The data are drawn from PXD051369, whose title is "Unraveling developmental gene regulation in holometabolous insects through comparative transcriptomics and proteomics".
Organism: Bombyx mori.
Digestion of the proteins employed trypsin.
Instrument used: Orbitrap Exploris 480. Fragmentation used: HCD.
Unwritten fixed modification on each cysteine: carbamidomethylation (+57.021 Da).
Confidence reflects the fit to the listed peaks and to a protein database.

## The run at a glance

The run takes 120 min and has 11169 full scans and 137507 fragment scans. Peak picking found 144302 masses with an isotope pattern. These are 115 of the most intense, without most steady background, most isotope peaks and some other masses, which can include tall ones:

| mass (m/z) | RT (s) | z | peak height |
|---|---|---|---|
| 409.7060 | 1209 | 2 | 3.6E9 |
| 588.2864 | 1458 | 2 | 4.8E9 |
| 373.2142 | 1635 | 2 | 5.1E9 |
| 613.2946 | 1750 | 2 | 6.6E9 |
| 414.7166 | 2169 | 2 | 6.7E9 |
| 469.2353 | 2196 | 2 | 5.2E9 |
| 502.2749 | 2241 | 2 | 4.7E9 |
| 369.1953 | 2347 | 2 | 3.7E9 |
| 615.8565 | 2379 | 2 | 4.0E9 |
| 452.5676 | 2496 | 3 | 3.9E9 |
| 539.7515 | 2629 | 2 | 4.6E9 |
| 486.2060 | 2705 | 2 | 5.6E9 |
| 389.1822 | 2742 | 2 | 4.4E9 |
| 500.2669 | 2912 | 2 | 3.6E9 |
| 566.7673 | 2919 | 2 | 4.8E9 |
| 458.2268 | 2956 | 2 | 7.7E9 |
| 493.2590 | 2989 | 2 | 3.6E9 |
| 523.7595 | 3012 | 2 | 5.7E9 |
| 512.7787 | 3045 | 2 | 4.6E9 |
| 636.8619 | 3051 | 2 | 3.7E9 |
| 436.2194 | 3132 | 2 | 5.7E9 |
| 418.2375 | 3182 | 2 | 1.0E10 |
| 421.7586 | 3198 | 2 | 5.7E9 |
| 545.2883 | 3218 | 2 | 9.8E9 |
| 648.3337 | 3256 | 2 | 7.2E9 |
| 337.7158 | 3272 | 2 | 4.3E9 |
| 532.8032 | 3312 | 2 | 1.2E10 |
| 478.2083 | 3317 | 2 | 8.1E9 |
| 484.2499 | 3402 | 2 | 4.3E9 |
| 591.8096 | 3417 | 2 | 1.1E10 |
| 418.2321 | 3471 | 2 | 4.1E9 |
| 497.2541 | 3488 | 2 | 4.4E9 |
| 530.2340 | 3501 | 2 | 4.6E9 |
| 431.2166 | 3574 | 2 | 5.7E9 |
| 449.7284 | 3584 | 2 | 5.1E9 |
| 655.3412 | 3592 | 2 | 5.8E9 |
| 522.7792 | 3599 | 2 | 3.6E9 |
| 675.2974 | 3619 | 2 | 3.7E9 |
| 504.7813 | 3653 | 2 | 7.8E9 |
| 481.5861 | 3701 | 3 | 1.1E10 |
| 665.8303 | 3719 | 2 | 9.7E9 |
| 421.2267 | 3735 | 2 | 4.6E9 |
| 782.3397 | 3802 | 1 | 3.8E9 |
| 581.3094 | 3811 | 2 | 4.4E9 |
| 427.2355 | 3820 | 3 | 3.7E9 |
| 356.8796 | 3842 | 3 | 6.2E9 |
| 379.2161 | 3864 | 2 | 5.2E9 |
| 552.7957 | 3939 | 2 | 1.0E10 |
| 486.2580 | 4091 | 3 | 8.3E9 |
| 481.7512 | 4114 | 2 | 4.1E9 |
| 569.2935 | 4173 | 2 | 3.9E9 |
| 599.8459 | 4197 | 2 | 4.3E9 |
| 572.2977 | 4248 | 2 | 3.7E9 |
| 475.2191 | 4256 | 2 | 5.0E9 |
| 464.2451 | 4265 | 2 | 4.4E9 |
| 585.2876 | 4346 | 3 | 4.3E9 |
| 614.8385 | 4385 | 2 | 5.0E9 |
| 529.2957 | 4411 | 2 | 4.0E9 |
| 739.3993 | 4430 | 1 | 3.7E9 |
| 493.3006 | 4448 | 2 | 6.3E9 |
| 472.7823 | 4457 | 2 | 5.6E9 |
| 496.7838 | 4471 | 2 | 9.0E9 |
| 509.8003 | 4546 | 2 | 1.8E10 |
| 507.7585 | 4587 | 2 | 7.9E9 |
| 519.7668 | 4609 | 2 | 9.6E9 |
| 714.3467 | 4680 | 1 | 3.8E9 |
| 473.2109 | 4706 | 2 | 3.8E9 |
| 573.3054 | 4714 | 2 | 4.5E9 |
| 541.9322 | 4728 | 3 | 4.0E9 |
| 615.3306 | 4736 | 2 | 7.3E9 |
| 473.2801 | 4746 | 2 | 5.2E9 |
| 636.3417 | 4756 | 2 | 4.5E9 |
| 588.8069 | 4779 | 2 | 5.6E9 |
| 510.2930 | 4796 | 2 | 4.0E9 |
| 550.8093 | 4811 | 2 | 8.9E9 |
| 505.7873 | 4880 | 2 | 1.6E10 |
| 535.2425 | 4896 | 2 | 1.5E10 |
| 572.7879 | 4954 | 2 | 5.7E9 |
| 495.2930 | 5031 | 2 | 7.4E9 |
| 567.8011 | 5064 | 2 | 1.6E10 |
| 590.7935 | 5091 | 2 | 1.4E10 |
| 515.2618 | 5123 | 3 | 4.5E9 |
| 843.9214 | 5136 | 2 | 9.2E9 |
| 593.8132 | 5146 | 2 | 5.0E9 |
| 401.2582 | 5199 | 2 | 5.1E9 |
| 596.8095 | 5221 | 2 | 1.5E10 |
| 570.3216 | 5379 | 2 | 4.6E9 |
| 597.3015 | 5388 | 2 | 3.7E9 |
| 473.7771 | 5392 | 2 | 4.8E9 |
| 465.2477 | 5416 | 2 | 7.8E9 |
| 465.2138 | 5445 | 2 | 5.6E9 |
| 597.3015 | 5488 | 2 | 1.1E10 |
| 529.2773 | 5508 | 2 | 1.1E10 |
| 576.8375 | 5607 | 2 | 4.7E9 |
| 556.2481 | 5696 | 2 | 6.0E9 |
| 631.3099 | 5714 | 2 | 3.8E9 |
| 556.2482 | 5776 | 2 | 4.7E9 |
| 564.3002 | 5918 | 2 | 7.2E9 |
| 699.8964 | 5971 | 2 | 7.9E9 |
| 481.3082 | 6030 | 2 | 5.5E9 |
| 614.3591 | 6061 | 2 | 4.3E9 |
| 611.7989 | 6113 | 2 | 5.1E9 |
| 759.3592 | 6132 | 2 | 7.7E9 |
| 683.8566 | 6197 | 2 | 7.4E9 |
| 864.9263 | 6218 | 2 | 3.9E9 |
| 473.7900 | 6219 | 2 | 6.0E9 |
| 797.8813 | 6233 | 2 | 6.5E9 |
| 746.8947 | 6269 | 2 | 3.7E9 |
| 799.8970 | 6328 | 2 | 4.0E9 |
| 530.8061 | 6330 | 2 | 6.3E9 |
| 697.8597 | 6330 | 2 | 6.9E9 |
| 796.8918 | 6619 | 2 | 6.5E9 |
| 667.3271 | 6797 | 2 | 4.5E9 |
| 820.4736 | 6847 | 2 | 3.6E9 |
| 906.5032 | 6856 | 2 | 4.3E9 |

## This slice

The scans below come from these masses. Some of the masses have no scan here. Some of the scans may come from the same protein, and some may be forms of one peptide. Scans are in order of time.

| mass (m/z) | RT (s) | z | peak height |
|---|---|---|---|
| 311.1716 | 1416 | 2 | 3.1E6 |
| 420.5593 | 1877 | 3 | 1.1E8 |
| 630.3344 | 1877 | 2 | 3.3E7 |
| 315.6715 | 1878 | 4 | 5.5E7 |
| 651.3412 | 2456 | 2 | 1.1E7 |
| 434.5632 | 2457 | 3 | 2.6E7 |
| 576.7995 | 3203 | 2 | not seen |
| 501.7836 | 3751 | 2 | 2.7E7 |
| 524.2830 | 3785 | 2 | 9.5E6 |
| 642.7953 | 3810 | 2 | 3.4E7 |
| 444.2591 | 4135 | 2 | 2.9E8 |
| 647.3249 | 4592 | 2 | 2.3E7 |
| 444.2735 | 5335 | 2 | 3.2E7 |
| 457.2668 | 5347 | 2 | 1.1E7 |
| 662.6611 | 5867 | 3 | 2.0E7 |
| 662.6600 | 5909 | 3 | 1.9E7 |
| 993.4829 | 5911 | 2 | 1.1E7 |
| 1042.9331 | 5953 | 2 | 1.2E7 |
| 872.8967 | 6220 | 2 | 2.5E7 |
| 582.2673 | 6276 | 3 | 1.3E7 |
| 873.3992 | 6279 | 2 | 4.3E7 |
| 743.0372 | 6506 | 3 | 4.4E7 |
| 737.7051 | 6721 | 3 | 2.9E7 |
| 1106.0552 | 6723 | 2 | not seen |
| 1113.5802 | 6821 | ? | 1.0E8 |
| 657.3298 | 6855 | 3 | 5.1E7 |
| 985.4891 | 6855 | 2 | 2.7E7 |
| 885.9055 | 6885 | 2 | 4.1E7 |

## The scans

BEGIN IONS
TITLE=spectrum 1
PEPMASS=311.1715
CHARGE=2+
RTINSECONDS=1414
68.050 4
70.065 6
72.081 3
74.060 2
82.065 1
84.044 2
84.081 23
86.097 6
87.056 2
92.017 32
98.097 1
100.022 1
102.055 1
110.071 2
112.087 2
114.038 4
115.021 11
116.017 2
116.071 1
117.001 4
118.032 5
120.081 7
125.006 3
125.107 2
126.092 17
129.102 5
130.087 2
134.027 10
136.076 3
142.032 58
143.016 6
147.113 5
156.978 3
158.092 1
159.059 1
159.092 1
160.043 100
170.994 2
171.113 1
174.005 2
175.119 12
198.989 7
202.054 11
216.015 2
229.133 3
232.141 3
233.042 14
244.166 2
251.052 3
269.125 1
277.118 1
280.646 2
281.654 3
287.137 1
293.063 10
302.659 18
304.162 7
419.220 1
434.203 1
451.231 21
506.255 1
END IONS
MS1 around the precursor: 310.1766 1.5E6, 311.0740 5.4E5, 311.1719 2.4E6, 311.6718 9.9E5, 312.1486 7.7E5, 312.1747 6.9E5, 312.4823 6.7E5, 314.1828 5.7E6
Fragment assignments: none
Proposed peptides: unassigned

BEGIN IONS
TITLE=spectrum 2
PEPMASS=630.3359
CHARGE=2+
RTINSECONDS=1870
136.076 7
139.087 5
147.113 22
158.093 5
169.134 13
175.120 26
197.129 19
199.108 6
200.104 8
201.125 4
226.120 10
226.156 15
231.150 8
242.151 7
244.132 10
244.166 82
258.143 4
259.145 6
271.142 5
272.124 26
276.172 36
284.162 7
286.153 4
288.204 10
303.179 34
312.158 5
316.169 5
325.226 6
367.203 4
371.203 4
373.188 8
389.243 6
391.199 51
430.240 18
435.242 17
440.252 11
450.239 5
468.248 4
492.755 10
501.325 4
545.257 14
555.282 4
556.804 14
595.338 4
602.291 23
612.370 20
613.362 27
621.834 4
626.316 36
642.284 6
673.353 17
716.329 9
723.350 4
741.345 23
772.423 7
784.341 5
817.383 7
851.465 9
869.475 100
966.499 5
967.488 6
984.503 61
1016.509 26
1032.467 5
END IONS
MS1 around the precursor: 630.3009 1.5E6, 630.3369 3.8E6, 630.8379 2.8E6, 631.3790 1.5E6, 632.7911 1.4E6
Fragment assignments: 147.113 -> y(1) | 244.166 -> y(2) | 545.257 -> y(5) | 673.353 -> y(6) | 772.423 -> y(7) | 869.475 -> y(8) | 435.242 -> y(8)^2+ | 984.503 -> y(9) | 492.755 -> y(9)^2+ | 556.804 -> y(10)^2+ | 276.172 -> b(2) | 391.199 -> b(3) | 1016.509 -> b(9) | 226.156 -> y(2)-18 | 851.465 -> y(8)-18 | 966.499 -> y(9)-18 | 259.145 -> b(2)-17 | 373.188 -> b(3)-18 | 169.134 -> internal PV-28 | 197.129 -> internal PV | 244.132 -> internal KD | 312.158 -> internal DPV | 325.226 -> internal PVK | 440.252 -> internal KDPV | 626.316 -> internal PVKDGE
Proposed peptides:
* FKDPVKDGEPK, probability 99%
Protein: H(+)-transporting two-sector ATPase (100037424, A1E9B3)

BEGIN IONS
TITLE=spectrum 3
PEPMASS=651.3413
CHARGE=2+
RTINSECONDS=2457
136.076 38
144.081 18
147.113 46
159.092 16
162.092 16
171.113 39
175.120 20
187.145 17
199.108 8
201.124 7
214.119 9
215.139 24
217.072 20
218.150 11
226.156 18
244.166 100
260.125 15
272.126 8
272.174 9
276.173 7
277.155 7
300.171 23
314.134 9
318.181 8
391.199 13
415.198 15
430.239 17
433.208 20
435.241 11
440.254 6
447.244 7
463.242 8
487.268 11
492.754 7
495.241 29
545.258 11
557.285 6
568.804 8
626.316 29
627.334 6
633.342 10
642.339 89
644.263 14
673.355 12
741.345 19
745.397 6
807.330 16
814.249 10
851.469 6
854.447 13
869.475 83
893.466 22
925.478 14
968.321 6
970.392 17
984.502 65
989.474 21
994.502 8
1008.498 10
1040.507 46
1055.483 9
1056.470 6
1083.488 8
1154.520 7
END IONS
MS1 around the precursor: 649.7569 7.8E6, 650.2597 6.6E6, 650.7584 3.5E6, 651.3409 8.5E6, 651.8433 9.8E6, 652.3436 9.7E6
Against scan 2, this peptide measures about 42.01 Da heavier. Recurring here: that scan's y(1), y(2), y(5), y(6), y(8), y(8)^2+, y(9) and y(9)^2+. Shifted by that mass: that scan's b(2) to 318.181, b(3) to 433.208.
Fragment assignments: 147.113 -> y(1) | 244.166 -> y(2) | 545.258 -> y(5) | 673.355 -> y(6) | 869.475 -> y(8) | 435.241 -> y(8)^2+ | 984.502 -> y(9) | 492.754 -> y(9)^2+ | 318.181 -> b(2) | 433.208 -> b(3) | 226.156 -> y(2)-18 | 851.469 -> y(8)-18 | 300.171 -> b(2)-18 | 415.198 -> b(3)-18 | 854.447 -> b(7)-18 | 1040.507 -> b(9)-18 | 162.092 -> a(1) | 642.339 -> prec-18^2+ | 440.254 -> internal KDPV | 626.316 -> internal PVKDGE
Proposed peptides:
* (ac)-FKDPVKDGEPK, probability 85%
Protein: H(+)-transporting two-sector ATPase (100037424, A1E9B3)

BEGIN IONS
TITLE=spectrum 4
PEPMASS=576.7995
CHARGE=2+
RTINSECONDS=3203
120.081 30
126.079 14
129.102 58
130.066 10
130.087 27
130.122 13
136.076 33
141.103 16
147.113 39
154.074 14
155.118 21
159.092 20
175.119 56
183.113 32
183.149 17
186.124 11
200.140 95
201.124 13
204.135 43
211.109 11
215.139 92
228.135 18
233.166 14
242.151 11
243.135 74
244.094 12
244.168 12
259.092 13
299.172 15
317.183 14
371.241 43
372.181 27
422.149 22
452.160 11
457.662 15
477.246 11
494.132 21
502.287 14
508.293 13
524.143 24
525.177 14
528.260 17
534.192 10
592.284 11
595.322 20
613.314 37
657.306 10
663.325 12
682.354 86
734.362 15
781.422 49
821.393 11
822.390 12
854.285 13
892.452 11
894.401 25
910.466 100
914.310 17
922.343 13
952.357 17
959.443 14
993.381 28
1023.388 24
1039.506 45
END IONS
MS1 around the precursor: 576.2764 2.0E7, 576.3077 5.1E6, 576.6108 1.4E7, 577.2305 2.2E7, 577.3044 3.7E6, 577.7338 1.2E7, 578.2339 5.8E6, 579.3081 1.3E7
Fragment assignments: 175.119 -> y(1) | 508.293 -> y(4) | 595.322 -> y(5) | 682.354 -> y(6) | 781.422 -> y(7) | 910.466 -> y(8) | 1039.506 -> y(9) | 243.135 -> b(2) | 372.181 -> b(3) | 892.452 -> y(8)-18 | 215.139 -> a(2) | 136.076 -> immonium Y
Proposed peptides:
* IEEVSSGLYR, probability 99%
Protein: Mucolipin-3 (A0A8R1WLD8)

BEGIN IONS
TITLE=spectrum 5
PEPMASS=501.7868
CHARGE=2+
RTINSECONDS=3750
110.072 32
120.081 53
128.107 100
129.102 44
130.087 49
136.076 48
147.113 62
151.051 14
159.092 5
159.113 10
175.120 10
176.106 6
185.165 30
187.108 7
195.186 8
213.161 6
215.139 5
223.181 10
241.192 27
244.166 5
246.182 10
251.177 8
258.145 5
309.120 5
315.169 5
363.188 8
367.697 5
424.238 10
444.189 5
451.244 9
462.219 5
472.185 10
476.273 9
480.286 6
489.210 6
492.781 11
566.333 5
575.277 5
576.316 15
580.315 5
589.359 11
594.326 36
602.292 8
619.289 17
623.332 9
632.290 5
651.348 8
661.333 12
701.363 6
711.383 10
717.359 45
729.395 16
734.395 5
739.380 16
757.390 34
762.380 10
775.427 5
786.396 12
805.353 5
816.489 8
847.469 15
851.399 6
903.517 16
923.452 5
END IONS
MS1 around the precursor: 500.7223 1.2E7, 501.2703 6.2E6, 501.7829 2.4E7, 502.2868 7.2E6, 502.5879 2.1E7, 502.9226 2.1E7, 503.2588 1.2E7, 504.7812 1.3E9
Fragment assignments: none
Proposed peptides: no reliable match

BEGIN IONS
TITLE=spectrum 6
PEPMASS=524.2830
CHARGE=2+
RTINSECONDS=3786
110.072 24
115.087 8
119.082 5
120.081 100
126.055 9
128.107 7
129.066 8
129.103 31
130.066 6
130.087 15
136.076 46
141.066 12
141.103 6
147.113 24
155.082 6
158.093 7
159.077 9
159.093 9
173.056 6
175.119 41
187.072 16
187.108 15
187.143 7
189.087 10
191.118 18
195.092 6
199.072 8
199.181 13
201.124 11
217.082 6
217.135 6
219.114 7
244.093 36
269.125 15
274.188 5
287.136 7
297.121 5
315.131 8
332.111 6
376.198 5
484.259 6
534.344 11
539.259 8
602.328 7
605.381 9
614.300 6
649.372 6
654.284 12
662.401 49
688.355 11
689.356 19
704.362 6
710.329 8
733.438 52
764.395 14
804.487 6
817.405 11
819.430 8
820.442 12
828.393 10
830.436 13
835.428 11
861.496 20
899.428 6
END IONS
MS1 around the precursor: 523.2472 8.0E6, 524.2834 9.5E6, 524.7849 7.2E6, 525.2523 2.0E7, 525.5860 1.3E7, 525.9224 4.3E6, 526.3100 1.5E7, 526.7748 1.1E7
Fragment assignments: 175.119 -> y(1) | 274.188 -> y(2) | 534.344 -> y(4) | 605.381 -> y(5) | 662.401 -> y(6) | 733.438 -> y(7) | 861.496 -> y(9) | 187.072 -> b(2) | 244.093 -> b(3) | 315.131 -> b(4) | 158.093 -> y(1)-17 | 297.121 -> b(4)-18 | 159.077 -> a(2) | 287.136 -> a(4) | 129.066 -> internal GA | 173.056 -> internal DG | 191.118 -> internal AF-28 | 219.114 -> internal AF | 120.081 -> immonium F
Proposed peptides:
* ADGAAGAFIVR, probability 99%
Protein: Uncharacterized protein (A0A8R2C9Z4)

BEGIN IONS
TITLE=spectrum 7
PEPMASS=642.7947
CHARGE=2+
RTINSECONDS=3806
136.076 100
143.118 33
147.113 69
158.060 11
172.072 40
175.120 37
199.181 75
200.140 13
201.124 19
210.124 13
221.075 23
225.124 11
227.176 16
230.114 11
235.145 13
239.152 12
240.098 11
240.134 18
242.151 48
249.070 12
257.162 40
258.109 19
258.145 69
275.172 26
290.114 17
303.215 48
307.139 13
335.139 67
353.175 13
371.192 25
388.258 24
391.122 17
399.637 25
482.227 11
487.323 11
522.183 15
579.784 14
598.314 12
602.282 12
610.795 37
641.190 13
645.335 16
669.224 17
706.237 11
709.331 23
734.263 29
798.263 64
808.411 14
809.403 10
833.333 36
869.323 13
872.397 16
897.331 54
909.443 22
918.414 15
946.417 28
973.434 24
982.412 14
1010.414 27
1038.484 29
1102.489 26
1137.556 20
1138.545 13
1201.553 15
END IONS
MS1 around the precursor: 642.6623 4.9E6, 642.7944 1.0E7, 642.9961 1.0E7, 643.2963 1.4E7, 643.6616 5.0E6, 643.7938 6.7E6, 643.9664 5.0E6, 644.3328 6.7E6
Fragment assignments: none
Proposed peptides: unassigned

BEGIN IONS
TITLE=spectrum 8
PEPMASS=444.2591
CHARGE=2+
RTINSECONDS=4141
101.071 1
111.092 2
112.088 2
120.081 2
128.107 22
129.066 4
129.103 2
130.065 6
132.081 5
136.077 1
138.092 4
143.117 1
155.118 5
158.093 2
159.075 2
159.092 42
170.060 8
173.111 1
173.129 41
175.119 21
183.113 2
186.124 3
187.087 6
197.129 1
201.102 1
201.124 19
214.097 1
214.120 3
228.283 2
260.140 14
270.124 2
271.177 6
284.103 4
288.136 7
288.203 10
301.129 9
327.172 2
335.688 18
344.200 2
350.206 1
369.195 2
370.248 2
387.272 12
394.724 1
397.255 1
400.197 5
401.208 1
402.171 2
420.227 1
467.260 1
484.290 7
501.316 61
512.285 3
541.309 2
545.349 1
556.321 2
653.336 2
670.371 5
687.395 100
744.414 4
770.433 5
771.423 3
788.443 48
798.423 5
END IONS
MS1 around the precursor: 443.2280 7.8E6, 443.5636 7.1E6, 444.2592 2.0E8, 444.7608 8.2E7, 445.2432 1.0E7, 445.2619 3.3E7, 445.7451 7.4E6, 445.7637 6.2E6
Fragment assignments: 175.119 -> y(1) | 288.203 -> y(2) | 387.272 -> y(3) | 501.316 -> y(4) | 687.395 -> y(5) | 344.200 -> y(5)^2+ | 788.443 -> y(6) | 394.724 -> y(6)^2+ | 201.124 -> b(2) | 158.093 -> y(1)-17 | 271.177 -> y(2)-17 | 370.248 -> y(3)-17 | 484.290 -> y(4)-17 | 670.371 -> y(5)-17 | 335.688 -> y(5)-17^2+ | 770.433 -> y(6)-18 | 771.423 -> y(6)-17 | 183.113 -> b(2)-18 | 369.195 -> b(3)-18 | 173.129 -> a(2) | 186.124 -> internal NV-28 | 214.120 -> internal NV | 260.140 -> internal TW-28 | 270.124 -> internal TW-18 | 288.136 -> internal TW | 301.129 -> internal WN | 400.197 -> internal WNV | 112.088 -> immonium R-17 | 159.092 -> immonium W
Proposed peptides:
* VTWNVIR, probability 99%
Protein: H(+)-transporting two-sector ATPase (100037424, A1E9B3)

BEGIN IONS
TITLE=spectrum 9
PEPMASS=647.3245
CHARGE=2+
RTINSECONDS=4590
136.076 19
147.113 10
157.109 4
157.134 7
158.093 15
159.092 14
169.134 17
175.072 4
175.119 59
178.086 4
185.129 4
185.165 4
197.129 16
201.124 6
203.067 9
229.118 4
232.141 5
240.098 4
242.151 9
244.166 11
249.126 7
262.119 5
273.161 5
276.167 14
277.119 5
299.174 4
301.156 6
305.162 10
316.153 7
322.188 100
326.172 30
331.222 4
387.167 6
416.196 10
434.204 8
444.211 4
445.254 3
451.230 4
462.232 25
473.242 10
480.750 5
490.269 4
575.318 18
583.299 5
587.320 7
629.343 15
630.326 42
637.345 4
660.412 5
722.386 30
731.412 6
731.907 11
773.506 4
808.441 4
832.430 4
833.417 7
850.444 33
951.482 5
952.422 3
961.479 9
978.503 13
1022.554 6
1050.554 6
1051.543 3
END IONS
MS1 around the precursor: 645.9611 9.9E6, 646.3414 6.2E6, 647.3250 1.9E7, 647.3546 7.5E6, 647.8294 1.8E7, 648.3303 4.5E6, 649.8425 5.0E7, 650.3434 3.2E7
Fragment assignments: 175.119 -> y(1) | 276.167 -> y(2) | 462.232 -> y(4) | 575.318 -> y(5) | 722.386 -> y(6) | 850.444 -> y(7) | 978.503 -> y(8) | 203.067 -> b(2) | 316.153 -> b(3) | 444.211 -> b(4) | 832.430 -> b(7) | 157.109 -> y(1)-18 | 158.093 -> y(1)-17 | 833.417 -> y(7)-17 | 961.479 -> y(8)-17 | 480.750 -> y(8)-18^2+ | 175.072 -> a(2)
Proposed peptides:
* SDLQQFIGETR, probability 99%
Protein: Mucolipin-3 (A0A8R1WLD8)

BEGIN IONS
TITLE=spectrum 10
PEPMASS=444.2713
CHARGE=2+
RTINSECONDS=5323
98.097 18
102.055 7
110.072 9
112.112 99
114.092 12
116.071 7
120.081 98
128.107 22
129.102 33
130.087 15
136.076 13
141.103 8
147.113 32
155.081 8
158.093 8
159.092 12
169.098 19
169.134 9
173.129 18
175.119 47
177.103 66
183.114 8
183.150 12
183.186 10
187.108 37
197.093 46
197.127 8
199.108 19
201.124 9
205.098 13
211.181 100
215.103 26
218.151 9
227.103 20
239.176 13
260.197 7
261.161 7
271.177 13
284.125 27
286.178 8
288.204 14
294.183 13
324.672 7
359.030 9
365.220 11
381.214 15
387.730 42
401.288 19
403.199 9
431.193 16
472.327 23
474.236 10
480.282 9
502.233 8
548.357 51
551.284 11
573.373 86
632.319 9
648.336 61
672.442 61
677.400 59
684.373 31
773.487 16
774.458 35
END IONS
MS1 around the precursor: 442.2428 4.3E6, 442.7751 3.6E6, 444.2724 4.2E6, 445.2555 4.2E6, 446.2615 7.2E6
Fragment assignments: 175.119 -> y(1) | 288.204 -> y(2) | 401.288 -> y(3) | 548.357 -> y(4) | 677.400 -> y(5) | 774.458 -> y(6) | 387.730 -> y(6)^2+ | 158.093 -> y(1)-17 | 271.177 -> y(2)-17 | 183.150 -> a(2) | 102.055 -> immonium E | 120.081 -> immonium F
Proposed peptides:
* LPEFIIR, probability 99%
Protein: Ribosomal protein mS38 C-terminal domain-containing protein (A0A8R2AHR2)

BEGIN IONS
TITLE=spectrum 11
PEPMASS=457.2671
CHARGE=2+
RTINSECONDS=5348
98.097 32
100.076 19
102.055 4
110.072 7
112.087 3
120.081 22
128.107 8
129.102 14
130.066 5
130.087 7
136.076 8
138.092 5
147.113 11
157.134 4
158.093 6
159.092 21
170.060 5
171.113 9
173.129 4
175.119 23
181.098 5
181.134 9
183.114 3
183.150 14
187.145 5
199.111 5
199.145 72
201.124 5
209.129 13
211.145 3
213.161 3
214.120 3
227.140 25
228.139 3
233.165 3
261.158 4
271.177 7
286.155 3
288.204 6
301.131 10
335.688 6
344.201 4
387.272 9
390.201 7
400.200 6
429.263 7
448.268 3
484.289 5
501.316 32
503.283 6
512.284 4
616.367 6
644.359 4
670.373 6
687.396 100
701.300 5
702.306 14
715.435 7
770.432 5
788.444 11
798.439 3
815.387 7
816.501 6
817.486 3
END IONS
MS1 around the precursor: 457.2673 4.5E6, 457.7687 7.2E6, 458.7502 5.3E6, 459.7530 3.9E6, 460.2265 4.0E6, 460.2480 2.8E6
Against scan 8, the neutral mass is about 26.02 Da heavier. Shared peaks include that scan's y(1), y(2), y(3), y(4), y(5), y(5)^2+ and y(6). Moved by the same mass: that scan's b(2) to 227.140.
Fragment assignments: 175.119 -> y(1) | 288.204 -> y(2) | 387.272 -> y(3) | 501.316 -> y(4) | 687.396 -> y(5) | 344.201 -> y(5)^2+ | 788.444 -> y(6) | 227.140 -> b(2) | 158.093 -> y(1)-17 | 271.177 -> y(2)-17 | 484.289 -> y(4)-17 | 670.373 -> y(5)-17 | 335.688 -> y(5)-17^2+ | 770.432 -> y(6)-18 | 209.129 -> b(2)-18 | 98.097 -> a(1) | 199.145 -> a(2) | 213.161 -> internal VI | 214.120 -> internal NV | 301.131 -> internal WN | 400.200 -> internal WNV | 112.087 -> immonium R-17 | 159.092 -> immonium W
Proposed peptides:
* (+26)-VTWNVIR, probability 85%
Protein: H(+)-transporting two-sector ATPase (100037424, A1E9B3)

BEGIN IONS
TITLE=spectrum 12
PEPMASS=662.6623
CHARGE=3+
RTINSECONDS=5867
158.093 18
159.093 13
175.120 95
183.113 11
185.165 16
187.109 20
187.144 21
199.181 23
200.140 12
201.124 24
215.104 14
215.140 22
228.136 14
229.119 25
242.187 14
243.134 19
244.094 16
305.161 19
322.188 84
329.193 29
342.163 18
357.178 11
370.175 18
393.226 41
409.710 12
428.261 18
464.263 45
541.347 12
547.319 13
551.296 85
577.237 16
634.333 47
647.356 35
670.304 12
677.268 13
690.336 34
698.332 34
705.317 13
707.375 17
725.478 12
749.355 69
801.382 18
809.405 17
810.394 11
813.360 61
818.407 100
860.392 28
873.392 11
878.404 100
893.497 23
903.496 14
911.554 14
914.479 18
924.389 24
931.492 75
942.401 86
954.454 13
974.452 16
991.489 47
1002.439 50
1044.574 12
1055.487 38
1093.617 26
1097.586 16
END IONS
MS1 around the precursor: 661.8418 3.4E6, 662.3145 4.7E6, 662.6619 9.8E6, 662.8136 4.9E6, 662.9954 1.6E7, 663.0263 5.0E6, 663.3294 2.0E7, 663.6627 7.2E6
Fragment assignments: 175.120 -> y(1) | 322.188 -> y(2) | 393.226 -> y(3) | 464.263 -> y(4) | 551.296 -> y(5) | 698.332 -> y(6) | 813.360 -> y(7) | 942.401 -> y(8) | 1055.487 -> y(9) | 242.187 -> b(2) | 818.407 -> b(7) | 409.710 -> b(7)^2+ | 931.492 -> b(8) | 1044.574 -> b(9) | 158.093 -> y(1)-17 | 305.161 -> y(2)-17 | 634.333 -> y(6)-64 | 749.355 -> y(7)-64 | 878.404 -> y(8)-64 | 924.389 -> y(8)-18 | 991.489 -> y(9)-64 | 801.382 -> b(7)-17 | 903.496 -> a(8) | 200.140 -> internal KA | 215.140 -> internal LE-28 | 243.134 -> internal LE | 244.094 -> internal DQ | 357.178 -> internal DQL
Proposed peptides:
* IKADFDQLLEDM(ox)SAAFR, probability 99%
Protein: H(+)-transporting two-sector ATPase (100037424, A1E9B3)

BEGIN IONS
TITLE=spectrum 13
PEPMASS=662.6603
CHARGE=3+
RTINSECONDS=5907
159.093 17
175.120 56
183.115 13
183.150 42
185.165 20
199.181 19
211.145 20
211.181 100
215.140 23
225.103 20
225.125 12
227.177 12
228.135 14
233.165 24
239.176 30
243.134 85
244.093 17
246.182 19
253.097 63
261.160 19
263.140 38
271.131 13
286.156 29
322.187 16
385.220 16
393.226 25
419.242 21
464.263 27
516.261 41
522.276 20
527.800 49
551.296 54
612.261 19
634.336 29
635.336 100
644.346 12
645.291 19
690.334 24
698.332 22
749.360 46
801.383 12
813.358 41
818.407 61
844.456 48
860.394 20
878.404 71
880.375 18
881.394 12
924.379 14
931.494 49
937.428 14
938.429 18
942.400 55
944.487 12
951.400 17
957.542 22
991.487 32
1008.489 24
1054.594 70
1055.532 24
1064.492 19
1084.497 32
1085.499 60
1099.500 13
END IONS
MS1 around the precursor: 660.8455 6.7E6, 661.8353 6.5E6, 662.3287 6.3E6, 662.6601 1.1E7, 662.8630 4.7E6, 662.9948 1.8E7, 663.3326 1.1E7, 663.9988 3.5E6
Same precursor as scan 12. Recurring here: scan 12's y(1), y(2), y(3), y(4), y(5), y(6), y(7) and y(8).
Fragment assignments: 175.120 -> y(1) | 322.187 -> y(2) | 393.226 -> y(3) | 464.263 -> y(4) | 551.296 -> y(5) | 698.332 -> y(6) | 813.358 -> y(7) | 942.400 -> y(8) | 818.407 -> b(7) | 931.494 -> b(8) | 634.336 -> y(6)-64 | 749.360 -> y(7)-64 | 878.404 -> y(8)-64 | 991.487 -> y(9)-64 | 801.383 -> b(7)-17
Proposed peptides:
* IKADFDQLLEDM(ox)SAAFR, probability 99%
Protein: H(+)-transporting two-sector ATPase (100037424, A1E9B3)

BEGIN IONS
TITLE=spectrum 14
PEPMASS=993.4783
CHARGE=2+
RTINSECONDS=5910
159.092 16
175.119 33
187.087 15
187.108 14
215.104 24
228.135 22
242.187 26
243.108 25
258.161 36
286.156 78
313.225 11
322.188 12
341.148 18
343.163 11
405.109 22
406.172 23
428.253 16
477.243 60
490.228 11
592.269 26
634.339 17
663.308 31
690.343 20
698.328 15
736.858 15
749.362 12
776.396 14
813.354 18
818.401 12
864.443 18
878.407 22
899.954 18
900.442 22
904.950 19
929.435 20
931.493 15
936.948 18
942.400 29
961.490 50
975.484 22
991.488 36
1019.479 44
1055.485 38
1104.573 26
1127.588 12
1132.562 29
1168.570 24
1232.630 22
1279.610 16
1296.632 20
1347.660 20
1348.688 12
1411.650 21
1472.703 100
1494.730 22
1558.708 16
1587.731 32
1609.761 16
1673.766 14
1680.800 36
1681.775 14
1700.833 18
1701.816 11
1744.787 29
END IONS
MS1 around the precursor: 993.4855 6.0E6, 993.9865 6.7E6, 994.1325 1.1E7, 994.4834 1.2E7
The same neutral mass as scan 13, at another charge and at about the same time. Shared peaks include that scan's b(7), b(8), y(1), y(2), y(6), y(7) and y(8).
Fragment assignments: 175.119 -> y(1) | 322.188 -> y(2) | 698.328 -> y(6) | 813.354 -> y(7) | 942.400 -> y(8) | 1055.485 -> y(9) | 1168.570 -> y(10) | 1296.632 -> y(11) | 1411.650 -> y(12) | 1558.708 -> y(13) | 1673.766 -> y(14) | 1744.787 -> y(15) | 936.948 -> y(16)^2+ | 242.187 -> b(2) | 313.225 -> b(3) | 428.253 -> b(4) | 690.343 -> b(6) | 818.401 -> b(7) | 931.493 -> b(8) | 749.362 -> y(7)-64 | 878.407 -> y(8)-64 | 991.488 -> y(9)-64 | 1104.573 -> y(10)-64 | 1232.630 -> y(11)-64 | 1279.610 -> y(11)-17 | 1347.660 -> y(12)-64 | 1494.730 -> y(13)-64 | 1609.761 -> y(14)-64 | 904.950 -> y(16)-64^2+ | 961.490 -> prec-64^2+
Proposed peptides:
* IKADFDQLLEDM(ox)SAAFR, probability 90%
Protein: H(+)-transporting two-sector ATPase (100037424, A1E9B3)

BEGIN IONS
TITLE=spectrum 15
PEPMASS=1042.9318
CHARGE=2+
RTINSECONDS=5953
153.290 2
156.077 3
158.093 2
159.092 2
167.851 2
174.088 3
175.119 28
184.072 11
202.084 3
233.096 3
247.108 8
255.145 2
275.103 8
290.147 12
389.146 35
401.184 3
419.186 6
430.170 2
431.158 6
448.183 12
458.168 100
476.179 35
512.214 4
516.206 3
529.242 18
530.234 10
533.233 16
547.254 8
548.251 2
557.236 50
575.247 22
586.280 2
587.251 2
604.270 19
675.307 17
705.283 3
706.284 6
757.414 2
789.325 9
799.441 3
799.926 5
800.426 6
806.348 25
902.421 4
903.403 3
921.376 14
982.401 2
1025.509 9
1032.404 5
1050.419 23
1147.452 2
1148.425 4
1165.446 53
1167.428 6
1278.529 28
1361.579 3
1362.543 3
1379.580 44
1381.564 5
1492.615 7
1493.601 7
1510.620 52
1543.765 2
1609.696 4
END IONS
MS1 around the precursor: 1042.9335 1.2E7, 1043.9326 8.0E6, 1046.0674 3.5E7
Fragment assignments: none
Proposed peptides: no reliable match

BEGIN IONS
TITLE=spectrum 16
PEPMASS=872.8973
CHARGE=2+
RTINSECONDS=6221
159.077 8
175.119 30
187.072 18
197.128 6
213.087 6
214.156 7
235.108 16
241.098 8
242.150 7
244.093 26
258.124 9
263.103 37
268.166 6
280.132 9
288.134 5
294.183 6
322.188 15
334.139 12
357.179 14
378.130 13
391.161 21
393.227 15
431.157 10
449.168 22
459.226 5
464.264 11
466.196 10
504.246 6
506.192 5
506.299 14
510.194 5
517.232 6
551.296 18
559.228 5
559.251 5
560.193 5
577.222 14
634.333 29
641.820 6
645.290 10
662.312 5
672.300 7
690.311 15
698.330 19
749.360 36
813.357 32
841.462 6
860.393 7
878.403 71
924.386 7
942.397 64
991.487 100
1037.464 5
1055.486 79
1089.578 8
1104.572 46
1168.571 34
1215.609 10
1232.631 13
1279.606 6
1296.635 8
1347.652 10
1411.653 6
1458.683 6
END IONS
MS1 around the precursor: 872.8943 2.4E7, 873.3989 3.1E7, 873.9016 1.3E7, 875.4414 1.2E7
Relative to scan 14, this peptide measures about 241.16 Da lighter. The peaks in common include that scan's y(2), y(6), y(7), y(8), y(9), y(10), y(11) and y(12).
Fragment assignments: 175.119 -> y(1) | 322.188 -> y(2) | 393.227 -> y(3) | 464.264 -> y(4) | 551.296 -> y(5) | 698.330 -> y(6) | 813.357 -> y(7) | 942.397 -> y(8) | 1055.486 -> y(9) | 1168.571 -> y(10) | 1296.635 -> y(11) | 1411.653 -> y(12) | 187.072 -> b(2) | 334.139 -> b(3) | 449.168 -> b(4) | 577.222 -> b(5) | 690.311 -> b(6) | 634.333 -> y(6)-64 | 749.360 -> y(7)-64 | 878.403 -> y(8)-64 | 924.386 -> y(8)-18 | 991.487 -> y(9)-64 | 1037.464 -> y(9)-18 | 1104.572 -> y(10)-64 | 1232.631 -> y(11)-64 | 1279.606 -> y(11)-17 | 1347.652 -> y(12)-64 | 431.157 -> b(4)-18 | 672.300 -> b(6)-18 | 159.077 -> a(2) | 662.312 -> a(6) | 214.156 -> internal QL-28 | 235.108 -> internal DF-28 | 242.150 -> internal QL | 244.093 -> internal DQ | 263.103 -> internal DF | 357.179 -> internal DQL | 378.130 -> internal DFD | 391.161 -> internal FDQ | 504.246 -> internal FDQL | 506.192 -> internal DFDQ
Proposed peptides:
* ADFDQLLEDM(ox)SAAFR, probability 99%
Protein: H(+)-transporting two-sector ATPase (100037424, A1E9B3)

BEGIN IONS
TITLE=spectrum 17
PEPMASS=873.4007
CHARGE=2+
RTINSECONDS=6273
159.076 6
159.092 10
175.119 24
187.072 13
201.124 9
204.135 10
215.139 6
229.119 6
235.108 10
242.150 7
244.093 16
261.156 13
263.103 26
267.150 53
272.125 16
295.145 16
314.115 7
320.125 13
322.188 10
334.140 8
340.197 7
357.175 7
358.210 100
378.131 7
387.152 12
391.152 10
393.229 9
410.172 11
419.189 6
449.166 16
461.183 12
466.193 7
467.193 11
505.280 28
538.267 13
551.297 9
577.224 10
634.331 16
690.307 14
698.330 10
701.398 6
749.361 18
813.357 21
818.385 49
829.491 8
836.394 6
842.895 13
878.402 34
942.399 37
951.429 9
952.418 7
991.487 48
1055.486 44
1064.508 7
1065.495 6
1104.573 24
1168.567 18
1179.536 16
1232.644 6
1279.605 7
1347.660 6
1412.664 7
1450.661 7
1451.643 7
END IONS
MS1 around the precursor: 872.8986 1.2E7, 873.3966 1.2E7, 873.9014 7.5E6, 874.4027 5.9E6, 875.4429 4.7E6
Fragment assignments: 175.119 -> y(1) | 322.188 -> y(2) | 393.229 -> y(3) | 551.297 -> y(5) | 698.330 -> y(6) | 813.357 -> y(7) | 942.399 -> y(8) | 1055.486 -> y(9) | 1168.567 -> y(10) | 187.072 -> b(2) | 334.140 -> b(3) | 449.166 -> b(4) | 577.224 -> b(5) | 690.307 -> b(6) | 634.331 -> y(6)-64 | 749.361 -> y(7)-64 | 878.402 -> y(8)-64 | 991.487 -> y(9)-64 | 1104.573 -> y(10)-64 | 1279.605 -> y(11)-17 | 1347.660 -> y(12)-64 | 159.076 -> a(2) | 357.175 -> internal DQL | 378.131 -> internal DFD
Proposed peptides:
* ADFDQLLEDM(ox)SAAFR picked at isotope +1, probability 99%
Protein: H(+)-transporting two-sector ATPase (100037424, A1E9B3)

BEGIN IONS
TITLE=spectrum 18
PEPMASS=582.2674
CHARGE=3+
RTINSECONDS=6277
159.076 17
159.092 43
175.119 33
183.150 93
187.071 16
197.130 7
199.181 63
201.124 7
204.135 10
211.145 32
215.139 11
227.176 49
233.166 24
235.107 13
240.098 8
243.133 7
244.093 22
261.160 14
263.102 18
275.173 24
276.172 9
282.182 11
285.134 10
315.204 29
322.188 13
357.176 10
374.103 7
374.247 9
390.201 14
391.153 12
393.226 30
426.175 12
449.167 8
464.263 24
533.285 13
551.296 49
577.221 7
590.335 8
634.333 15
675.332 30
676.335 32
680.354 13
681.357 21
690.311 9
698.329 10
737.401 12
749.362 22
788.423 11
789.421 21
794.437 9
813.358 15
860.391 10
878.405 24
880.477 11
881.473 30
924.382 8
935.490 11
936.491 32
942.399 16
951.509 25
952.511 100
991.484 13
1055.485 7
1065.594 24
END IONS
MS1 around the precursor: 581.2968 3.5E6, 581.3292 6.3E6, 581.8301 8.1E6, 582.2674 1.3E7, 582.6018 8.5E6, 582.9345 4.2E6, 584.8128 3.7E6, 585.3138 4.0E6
The same neutral mass as scan 16, in a different charge state. The peaks in common include that scan's y(2), y(3), y(4), y(5), y(6), y(7), y(8) and y(9).
Fragment assignments: 175.119 -> y(1) | 322.188 -> y(2) | 393.226 -> y(3) | 464.263 -> y(4) | 551.296 -> y(5) | 698.329 -> y(6) | 813.358 -> y(7) | 942.399 -> y(8) | 1055.485 -> y(9) | 187.071 -> b(2) | 449.167 -> b(4) | 577.221 -> b(5) | 690.311 -> b(6) | 533.285 -> y(5)-18 | 634.333 -> y(6)-64 | 749.362 -> y(7)-64 | 878.405 -> y(8)-64 | 924.382 -> y(8)-18 | 991.484 -> y(9)-64 | 159.076 -> a(2) | 357.176 -> internal DQL
Proposed peptides:
* ADFDQLLEDM(ox)SAAFR, probability 99%
Protein: H(+)-transporting two-sector ATPase (100037424, A1E9B3)

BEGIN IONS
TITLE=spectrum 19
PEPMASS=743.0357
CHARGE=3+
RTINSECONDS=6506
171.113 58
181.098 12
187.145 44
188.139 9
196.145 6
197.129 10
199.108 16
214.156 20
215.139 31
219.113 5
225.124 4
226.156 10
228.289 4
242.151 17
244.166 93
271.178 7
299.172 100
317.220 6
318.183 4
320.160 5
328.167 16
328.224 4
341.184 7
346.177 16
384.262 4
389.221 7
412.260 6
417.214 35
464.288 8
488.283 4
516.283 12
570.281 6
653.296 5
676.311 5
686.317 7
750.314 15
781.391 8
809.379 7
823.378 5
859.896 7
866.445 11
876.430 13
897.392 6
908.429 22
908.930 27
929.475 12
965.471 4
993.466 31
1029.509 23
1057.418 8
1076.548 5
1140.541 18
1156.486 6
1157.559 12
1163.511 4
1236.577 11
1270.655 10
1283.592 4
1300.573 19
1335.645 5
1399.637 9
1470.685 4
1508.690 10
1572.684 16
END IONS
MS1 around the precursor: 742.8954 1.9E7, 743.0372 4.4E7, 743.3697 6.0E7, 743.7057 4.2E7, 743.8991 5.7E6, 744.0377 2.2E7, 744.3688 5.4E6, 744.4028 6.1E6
Fragment assignments: 244.166 -> y(2) | 653.296 -> y(5) | 781.391 -> y(6) | 993.466 -> y(8) | 1140.541 -> y(9) | 1300.573 -> y(10) | 1399.637 -> y(11) | 1470.685 -> y(12) | 809.379 -> y(13)^2+ | 859.896 -> y(14)^2+ | 908.429 -> y(15)^2+ | 171.113 -> b(2) | 299.172 -> b(3) | 412.260 -> b(4) | 226.156 -> y(2)-18 | 341.184 -> y(3)-18 | 929.475 -> y(8)-64 | 1236.577 -> y(10)-64 | 1335.645 -> y(11)-64 | 876.430 -> y(15)-64^2+ | 1076.548 -> y(18)-18^2+ | 271.178 -> a(3) | 384.262 -> a(4) | 181.098 -> internal PT-18 | 199.108 -> internal PT | 214.156 -> internal LQ-28 | 219.113 -> internal FA | 242.151 -> internal LQ | 318.183 -> internal FAV | 320.160 -> internal TFA | 328.167 -> internal PTF-18 | 346.177 -> internal PTF | 417.214 -> internal PTFA | 516.283 -> internal PTFAV | 676.311 -> internal PTFAVC | 750.314 -> internal PDKFM(ox)D | 908.930 -> y(15)^2+ iso1
Proposed peptides:
* GLQIPTFAVCFPDKFM(ox)DPK, probability 75%

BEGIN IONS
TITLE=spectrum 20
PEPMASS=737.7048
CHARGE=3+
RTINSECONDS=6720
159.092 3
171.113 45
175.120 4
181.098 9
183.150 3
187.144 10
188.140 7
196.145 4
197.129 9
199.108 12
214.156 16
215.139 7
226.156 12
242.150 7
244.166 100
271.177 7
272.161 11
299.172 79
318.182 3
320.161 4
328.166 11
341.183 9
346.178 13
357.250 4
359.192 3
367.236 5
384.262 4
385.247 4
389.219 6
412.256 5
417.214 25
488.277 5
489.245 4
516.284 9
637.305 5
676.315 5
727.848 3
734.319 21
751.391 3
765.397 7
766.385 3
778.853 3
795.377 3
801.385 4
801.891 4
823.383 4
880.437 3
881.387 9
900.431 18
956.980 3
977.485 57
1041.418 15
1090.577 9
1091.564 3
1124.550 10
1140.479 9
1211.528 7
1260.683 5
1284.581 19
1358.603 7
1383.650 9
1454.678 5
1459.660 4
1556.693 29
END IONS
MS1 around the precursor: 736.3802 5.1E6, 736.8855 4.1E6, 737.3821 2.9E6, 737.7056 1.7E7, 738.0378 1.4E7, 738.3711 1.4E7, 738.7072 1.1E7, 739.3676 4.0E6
Fragment assignments: 244.166 -> y(2) | 359.192 -> y(3) | 637.305 -> y(5) | 765.397 -> y(6) | 880.437 -> y(7) | 977.485 -> y(8) | 489.245 -> y(8)^2+ | 1124.550 -> y(9) | 1284.581 -> y(10) | 1383.650 -> y(11) | 1454.678 -> y(12) | 727.848 -> y(12)^2+ | 801.385 -> y(13)^2+ | 900.431 -> y(15)^2+ | 956.980 -> y(16)^2+ | 171.113 -> b(2) | 299.172 -> b(3) | 412.256 -> b(4) | 226.156 -> y(2)-18 | 341.183 -> y(3)-18 | 271.177 -> a(3) | 384.262 -> a(4) | 181.098 -> internal PT-18 | 199.108 -> internal PT | 214.156 -> internal LQ-28 | 242.150 -> internal LQ | 318.182 -> internal FAV | 320.161 -> internal TFA | 328.166 -> internal PTF-18 | 346.178 -> internal PTF | 417.214 -> internal PTFA | 516.284 -> internal PTFAV | 676.315 -> internal PTFAVC | 734.319 -> internal PDKFMD | 801.891 -> y(13)^2+ iso1
Proposed peptides:
* GLQIPTFAVCFPDKFMDPK, probability 75%

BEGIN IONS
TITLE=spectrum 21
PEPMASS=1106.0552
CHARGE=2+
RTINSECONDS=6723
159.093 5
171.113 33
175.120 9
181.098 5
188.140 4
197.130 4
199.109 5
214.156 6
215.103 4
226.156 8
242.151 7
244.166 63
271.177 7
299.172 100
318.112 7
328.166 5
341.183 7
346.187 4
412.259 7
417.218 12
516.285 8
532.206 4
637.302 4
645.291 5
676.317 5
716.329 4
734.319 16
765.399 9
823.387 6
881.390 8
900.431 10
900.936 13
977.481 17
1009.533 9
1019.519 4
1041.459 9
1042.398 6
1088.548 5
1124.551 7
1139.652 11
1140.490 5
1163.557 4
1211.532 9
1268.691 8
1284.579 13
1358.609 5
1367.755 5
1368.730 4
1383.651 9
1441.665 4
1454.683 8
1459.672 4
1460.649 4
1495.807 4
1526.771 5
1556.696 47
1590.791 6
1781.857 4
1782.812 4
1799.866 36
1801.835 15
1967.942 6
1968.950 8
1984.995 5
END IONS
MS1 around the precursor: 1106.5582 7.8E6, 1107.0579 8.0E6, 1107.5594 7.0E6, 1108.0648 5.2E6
Fragment assignments: 244.166 -> y(2) | 637.302 -> y(5) | 765.399 -> y(6) | 977.481 -> y(8) | 1124.551 -> y(9) | 1284.579 -> y(10) | 1383.651 -> y(11) | 1454.683 -> y(12) | 1799.866 -> y(15) | 900.431 -> y(15)^2+ | 171.113 -> b(2) | 299.172 -> b(3) | 412.259 -> b(4) | 1967.942 -> b(17) | 226.156 -> y(2)-18 | 341.183 -> y(3)-18 | 1781.857 -> y(15)-18 | 1782.812 -> y(15)-17 | 271.177 -> a(3) | 181.098 -> internal PT-18 | 199.109 -> internal PT | 214.156 -> internal LQ-28 | 242.151 -> internal LQ | 417.218 -> internal PTFA | 516.285 -> internal PTFAV | 676.317 -> internal PTFAVC | 734.319 -> internal PDKFMD | 900.936 -> y(15)^2+ iso1 | 1968.950 -> b(17) iso1
Proposed peptides:
* GLQIPTFAVCFPDKFMDPK, probability 75%

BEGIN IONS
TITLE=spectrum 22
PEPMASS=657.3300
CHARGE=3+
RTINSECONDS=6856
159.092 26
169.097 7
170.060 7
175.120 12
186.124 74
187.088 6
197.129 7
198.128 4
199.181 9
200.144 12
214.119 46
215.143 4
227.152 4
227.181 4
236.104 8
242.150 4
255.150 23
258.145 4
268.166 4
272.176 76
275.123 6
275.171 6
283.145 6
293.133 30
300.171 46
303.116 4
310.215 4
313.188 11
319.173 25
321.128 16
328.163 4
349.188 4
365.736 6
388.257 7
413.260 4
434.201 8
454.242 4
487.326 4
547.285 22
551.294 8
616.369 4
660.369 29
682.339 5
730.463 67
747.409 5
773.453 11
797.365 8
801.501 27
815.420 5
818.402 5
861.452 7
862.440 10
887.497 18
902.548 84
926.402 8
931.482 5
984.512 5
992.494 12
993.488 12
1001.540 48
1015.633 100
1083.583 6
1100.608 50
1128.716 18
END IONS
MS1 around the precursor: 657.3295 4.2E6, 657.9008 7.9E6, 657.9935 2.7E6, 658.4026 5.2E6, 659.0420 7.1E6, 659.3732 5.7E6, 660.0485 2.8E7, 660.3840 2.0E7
Relative to scan 14, the neutral mass is about 15.97 Da lighter. Shared peaks include scan 14's b(7), b(8) and y(1). Moved by the same mass: scan 14's y(6) to 682.339, y(7) to 797.365.
Fragment assignments: 175.120 -> y(1) | 551.294 -> y(5) | 682.339 -> y(6) | 797.365 -> y(7) | 926.402 -> y(8) | 818.402 -> b(7) | 931.482 -> b(8)
Proposed peptides:
* IKADFDQLLEDMSAAFR, probability 90%
Protein: H(+)-transporting two-sector ATPase (100037424, A1E9B3)

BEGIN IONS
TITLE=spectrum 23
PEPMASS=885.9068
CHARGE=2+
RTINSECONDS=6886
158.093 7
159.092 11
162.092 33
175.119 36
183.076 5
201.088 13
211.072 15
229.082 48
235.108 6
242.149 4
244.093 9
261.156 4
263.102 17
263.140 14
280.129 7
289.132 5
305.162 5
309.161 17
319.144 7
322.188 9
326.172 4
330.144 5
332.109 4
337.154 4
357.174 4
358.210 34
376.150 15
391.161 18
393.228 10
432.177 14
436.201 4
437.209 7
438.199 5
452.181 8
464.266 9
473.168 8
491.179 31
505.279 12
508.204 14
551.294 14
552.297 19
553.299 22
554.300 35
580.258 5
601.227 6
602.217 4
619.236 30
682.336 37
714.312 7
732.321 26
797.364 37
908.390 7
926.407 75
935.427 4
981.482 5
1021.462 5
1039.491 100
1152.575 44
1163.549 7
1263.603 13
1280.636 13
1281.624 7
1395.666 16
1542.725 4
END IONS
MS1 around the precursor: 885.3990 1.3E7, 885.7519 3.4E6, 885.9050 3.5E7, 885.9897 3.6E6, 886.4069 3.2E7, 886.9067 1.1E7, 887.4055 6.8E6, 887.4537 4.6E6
Against scan 18, this peptide measures about 26.02 Da heavier. The peaks in common include scan 18's y(1), y(2), y(3), y(4) and y(5).
Fragment assignments: 175.119 -> y(1) | 322.188 -> y(2) | 393.228 -> y(3) | 464.266 -> y(4) | 551.294 -> y(5) | 682.336 -> y(6) | 797.364 -> y(7) | 926.407 -> y(8) | 1039.491 -> y(9) | 1152.575 -> y(10) | 1280.636 -> y(11) | 1395.666 -> y(12) | 1542.725 -> y(13) | 229.082 -> b(2) | 376.150 -> b(3) | 491.179 -> b(4) | 619.236 -> b(5) | 732.321 -> b(6) | 158.093 -> y(1)-17 | 305.162 -> y(2)-17 | 908.390 -> y(8)-18 | 1263.603 -> y(11)-17 | 211.072 -> b(2)-18 | 473.168 -> b(4)-18 | 601.227 -> b(5)-18 | 602.217 -> b(5)-17 | 714.312 -> b(6)-18 | 201.088 -> a(2) | 235.108 -> internal DF-28 | 242.149 -> internal QL | 244.093 -> internal DQ | 263.102 -> internal DF | 391.161 -> internal FDQ
Proposed peptides:
* (ac)-ADFDQLLEDMSAAFR, probability 75%
Protein: H(+)-transporting two-sector ATPase (100037424, A1E9B3), if the peptide is right

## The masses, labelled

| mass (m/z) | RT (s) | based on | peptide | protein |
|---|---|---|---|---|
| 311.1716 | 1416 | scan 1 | not assigned | - |
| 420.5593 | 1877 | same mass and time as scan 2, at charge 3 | FKDPVKDGEPK | H(+)-transporting two-sector ATPase (A1E9B3) |
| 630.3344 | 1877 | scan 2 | FKDPVKDGEPK | H(+)-transporting two-sector ATPase (A1E9B3) |
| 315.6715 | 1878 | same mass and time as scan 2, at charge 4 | FKDPVKDGEPK | H(+)-transporting two-sector ATPase (A1E9B3) |
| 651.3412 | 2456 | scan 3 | (ac)-FKDPVKDGEPK | H(+)-transporting two-sector ATPase (A1E9B3) |
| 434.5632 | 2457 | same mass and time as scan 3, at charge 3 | (ac)-FKDPVKDGEPK | H(+)-transporting two-sector ATPase (A1E9B3) |
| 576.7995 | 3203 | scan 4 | IEEVSSGLYR | Mucolipin-3 (A0A8R1WLD8) |
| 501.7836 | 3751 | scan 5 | not assigned | - |
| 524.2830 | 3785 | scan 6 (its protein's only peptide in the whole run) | ADGAAGAFIVR | Uncharacterized protein (A0A8R2C9Z4) (rests on one peptide) |
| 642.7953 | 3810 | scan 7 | not assigned | - |
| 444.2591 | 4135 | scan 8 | VTWNVIR | H(+)-transporting two-sector ATPase (A1E9B3) |
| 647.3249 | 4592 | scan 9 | SDLQQFIGETR | Mucolipin-3 (A0A8R1WLD8) |
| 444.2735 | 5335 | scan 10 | LPEFIIR | Ribosomal protein mS38 C-terminal domain-containing protein (A0A8R2AHR2) |
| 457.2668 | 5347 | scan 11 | (+26)-VTWNVIR | H(+)-transporting two-sector ATPase (A1E9B3) |
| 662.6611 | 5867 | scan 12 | IKADFDQLLEDM(ox)SAAFR | H(+)-transporting two-sector ATPase (A1E9B3) |
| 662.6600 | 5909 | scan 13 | IKADFDQLLEDM(ox)SAAFR | H(+)-transporting two-sector ATPase (A1E9B3) |
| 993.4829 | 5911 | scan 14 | IKADFDQLLEDM(ox)SAAFR | H(+)-transporting two-sector ATPase (A1E9B3) |
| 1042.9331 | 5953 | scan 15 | not assigned | - |
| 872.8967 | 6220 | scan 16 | ADFDQLLEDM(ox)SAAFR | H(+)-transporting two-sector ATPase (A1E9B3) |
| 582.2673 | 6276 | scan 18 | ADFDQLLEDM(ox)SAAFR | H(+)-transporting two-sector ATPase (A1E9B3) |
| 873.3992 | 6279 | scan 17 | ADFDQLLEDM(ox)SAAFR picked at isotope +1 | H(+)-transporting two-sector ATPase (A1E9B3) |
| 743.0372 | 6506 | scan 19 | GLQIPTFAVCFPDKFM(ox)DPK (uncertain) | - |
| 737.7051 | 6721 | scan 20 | GLQIPTFAVCFPDKFMDPK (uncertain) | - |
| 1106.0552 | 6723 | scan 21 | GLQIPTFAVCFPDKFMDPK (uncertain) | - |
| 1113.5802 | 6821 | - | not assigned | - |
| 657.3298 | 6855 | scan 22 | IKADFDQLLEDMSAAFR | H(+)-transporting two-sector ATPase (A1E9B3) |
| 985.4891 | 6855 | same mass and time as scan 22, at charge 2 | IKADFDQLLEDMSAAFR | H(+)-transporting two-sector ATPase (A1E9B3) |
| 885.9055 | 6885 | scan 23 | (ac)-ADFDQLLEDMSAAFR (uncertain) | H(+)-transporting two-sector ATPase (A1E9B3), if the peptide is right |

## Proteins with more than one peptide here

- Scans 2, 3, 8, 11, 12, 13, 14, 16, 17, 18 and 22: 4 peptides of H(+)-transporting two-sector ATPase (100037424, A1E9B3). These scans cover residues 565-571 and 586-613 of its 617 residues. Scan 23 may belong here too.
- Scans 4 and 9: 2 peptides of Mucolipin-3 (A0A8R1WLD8). These scans cover residues 543-563 of its 600 residues.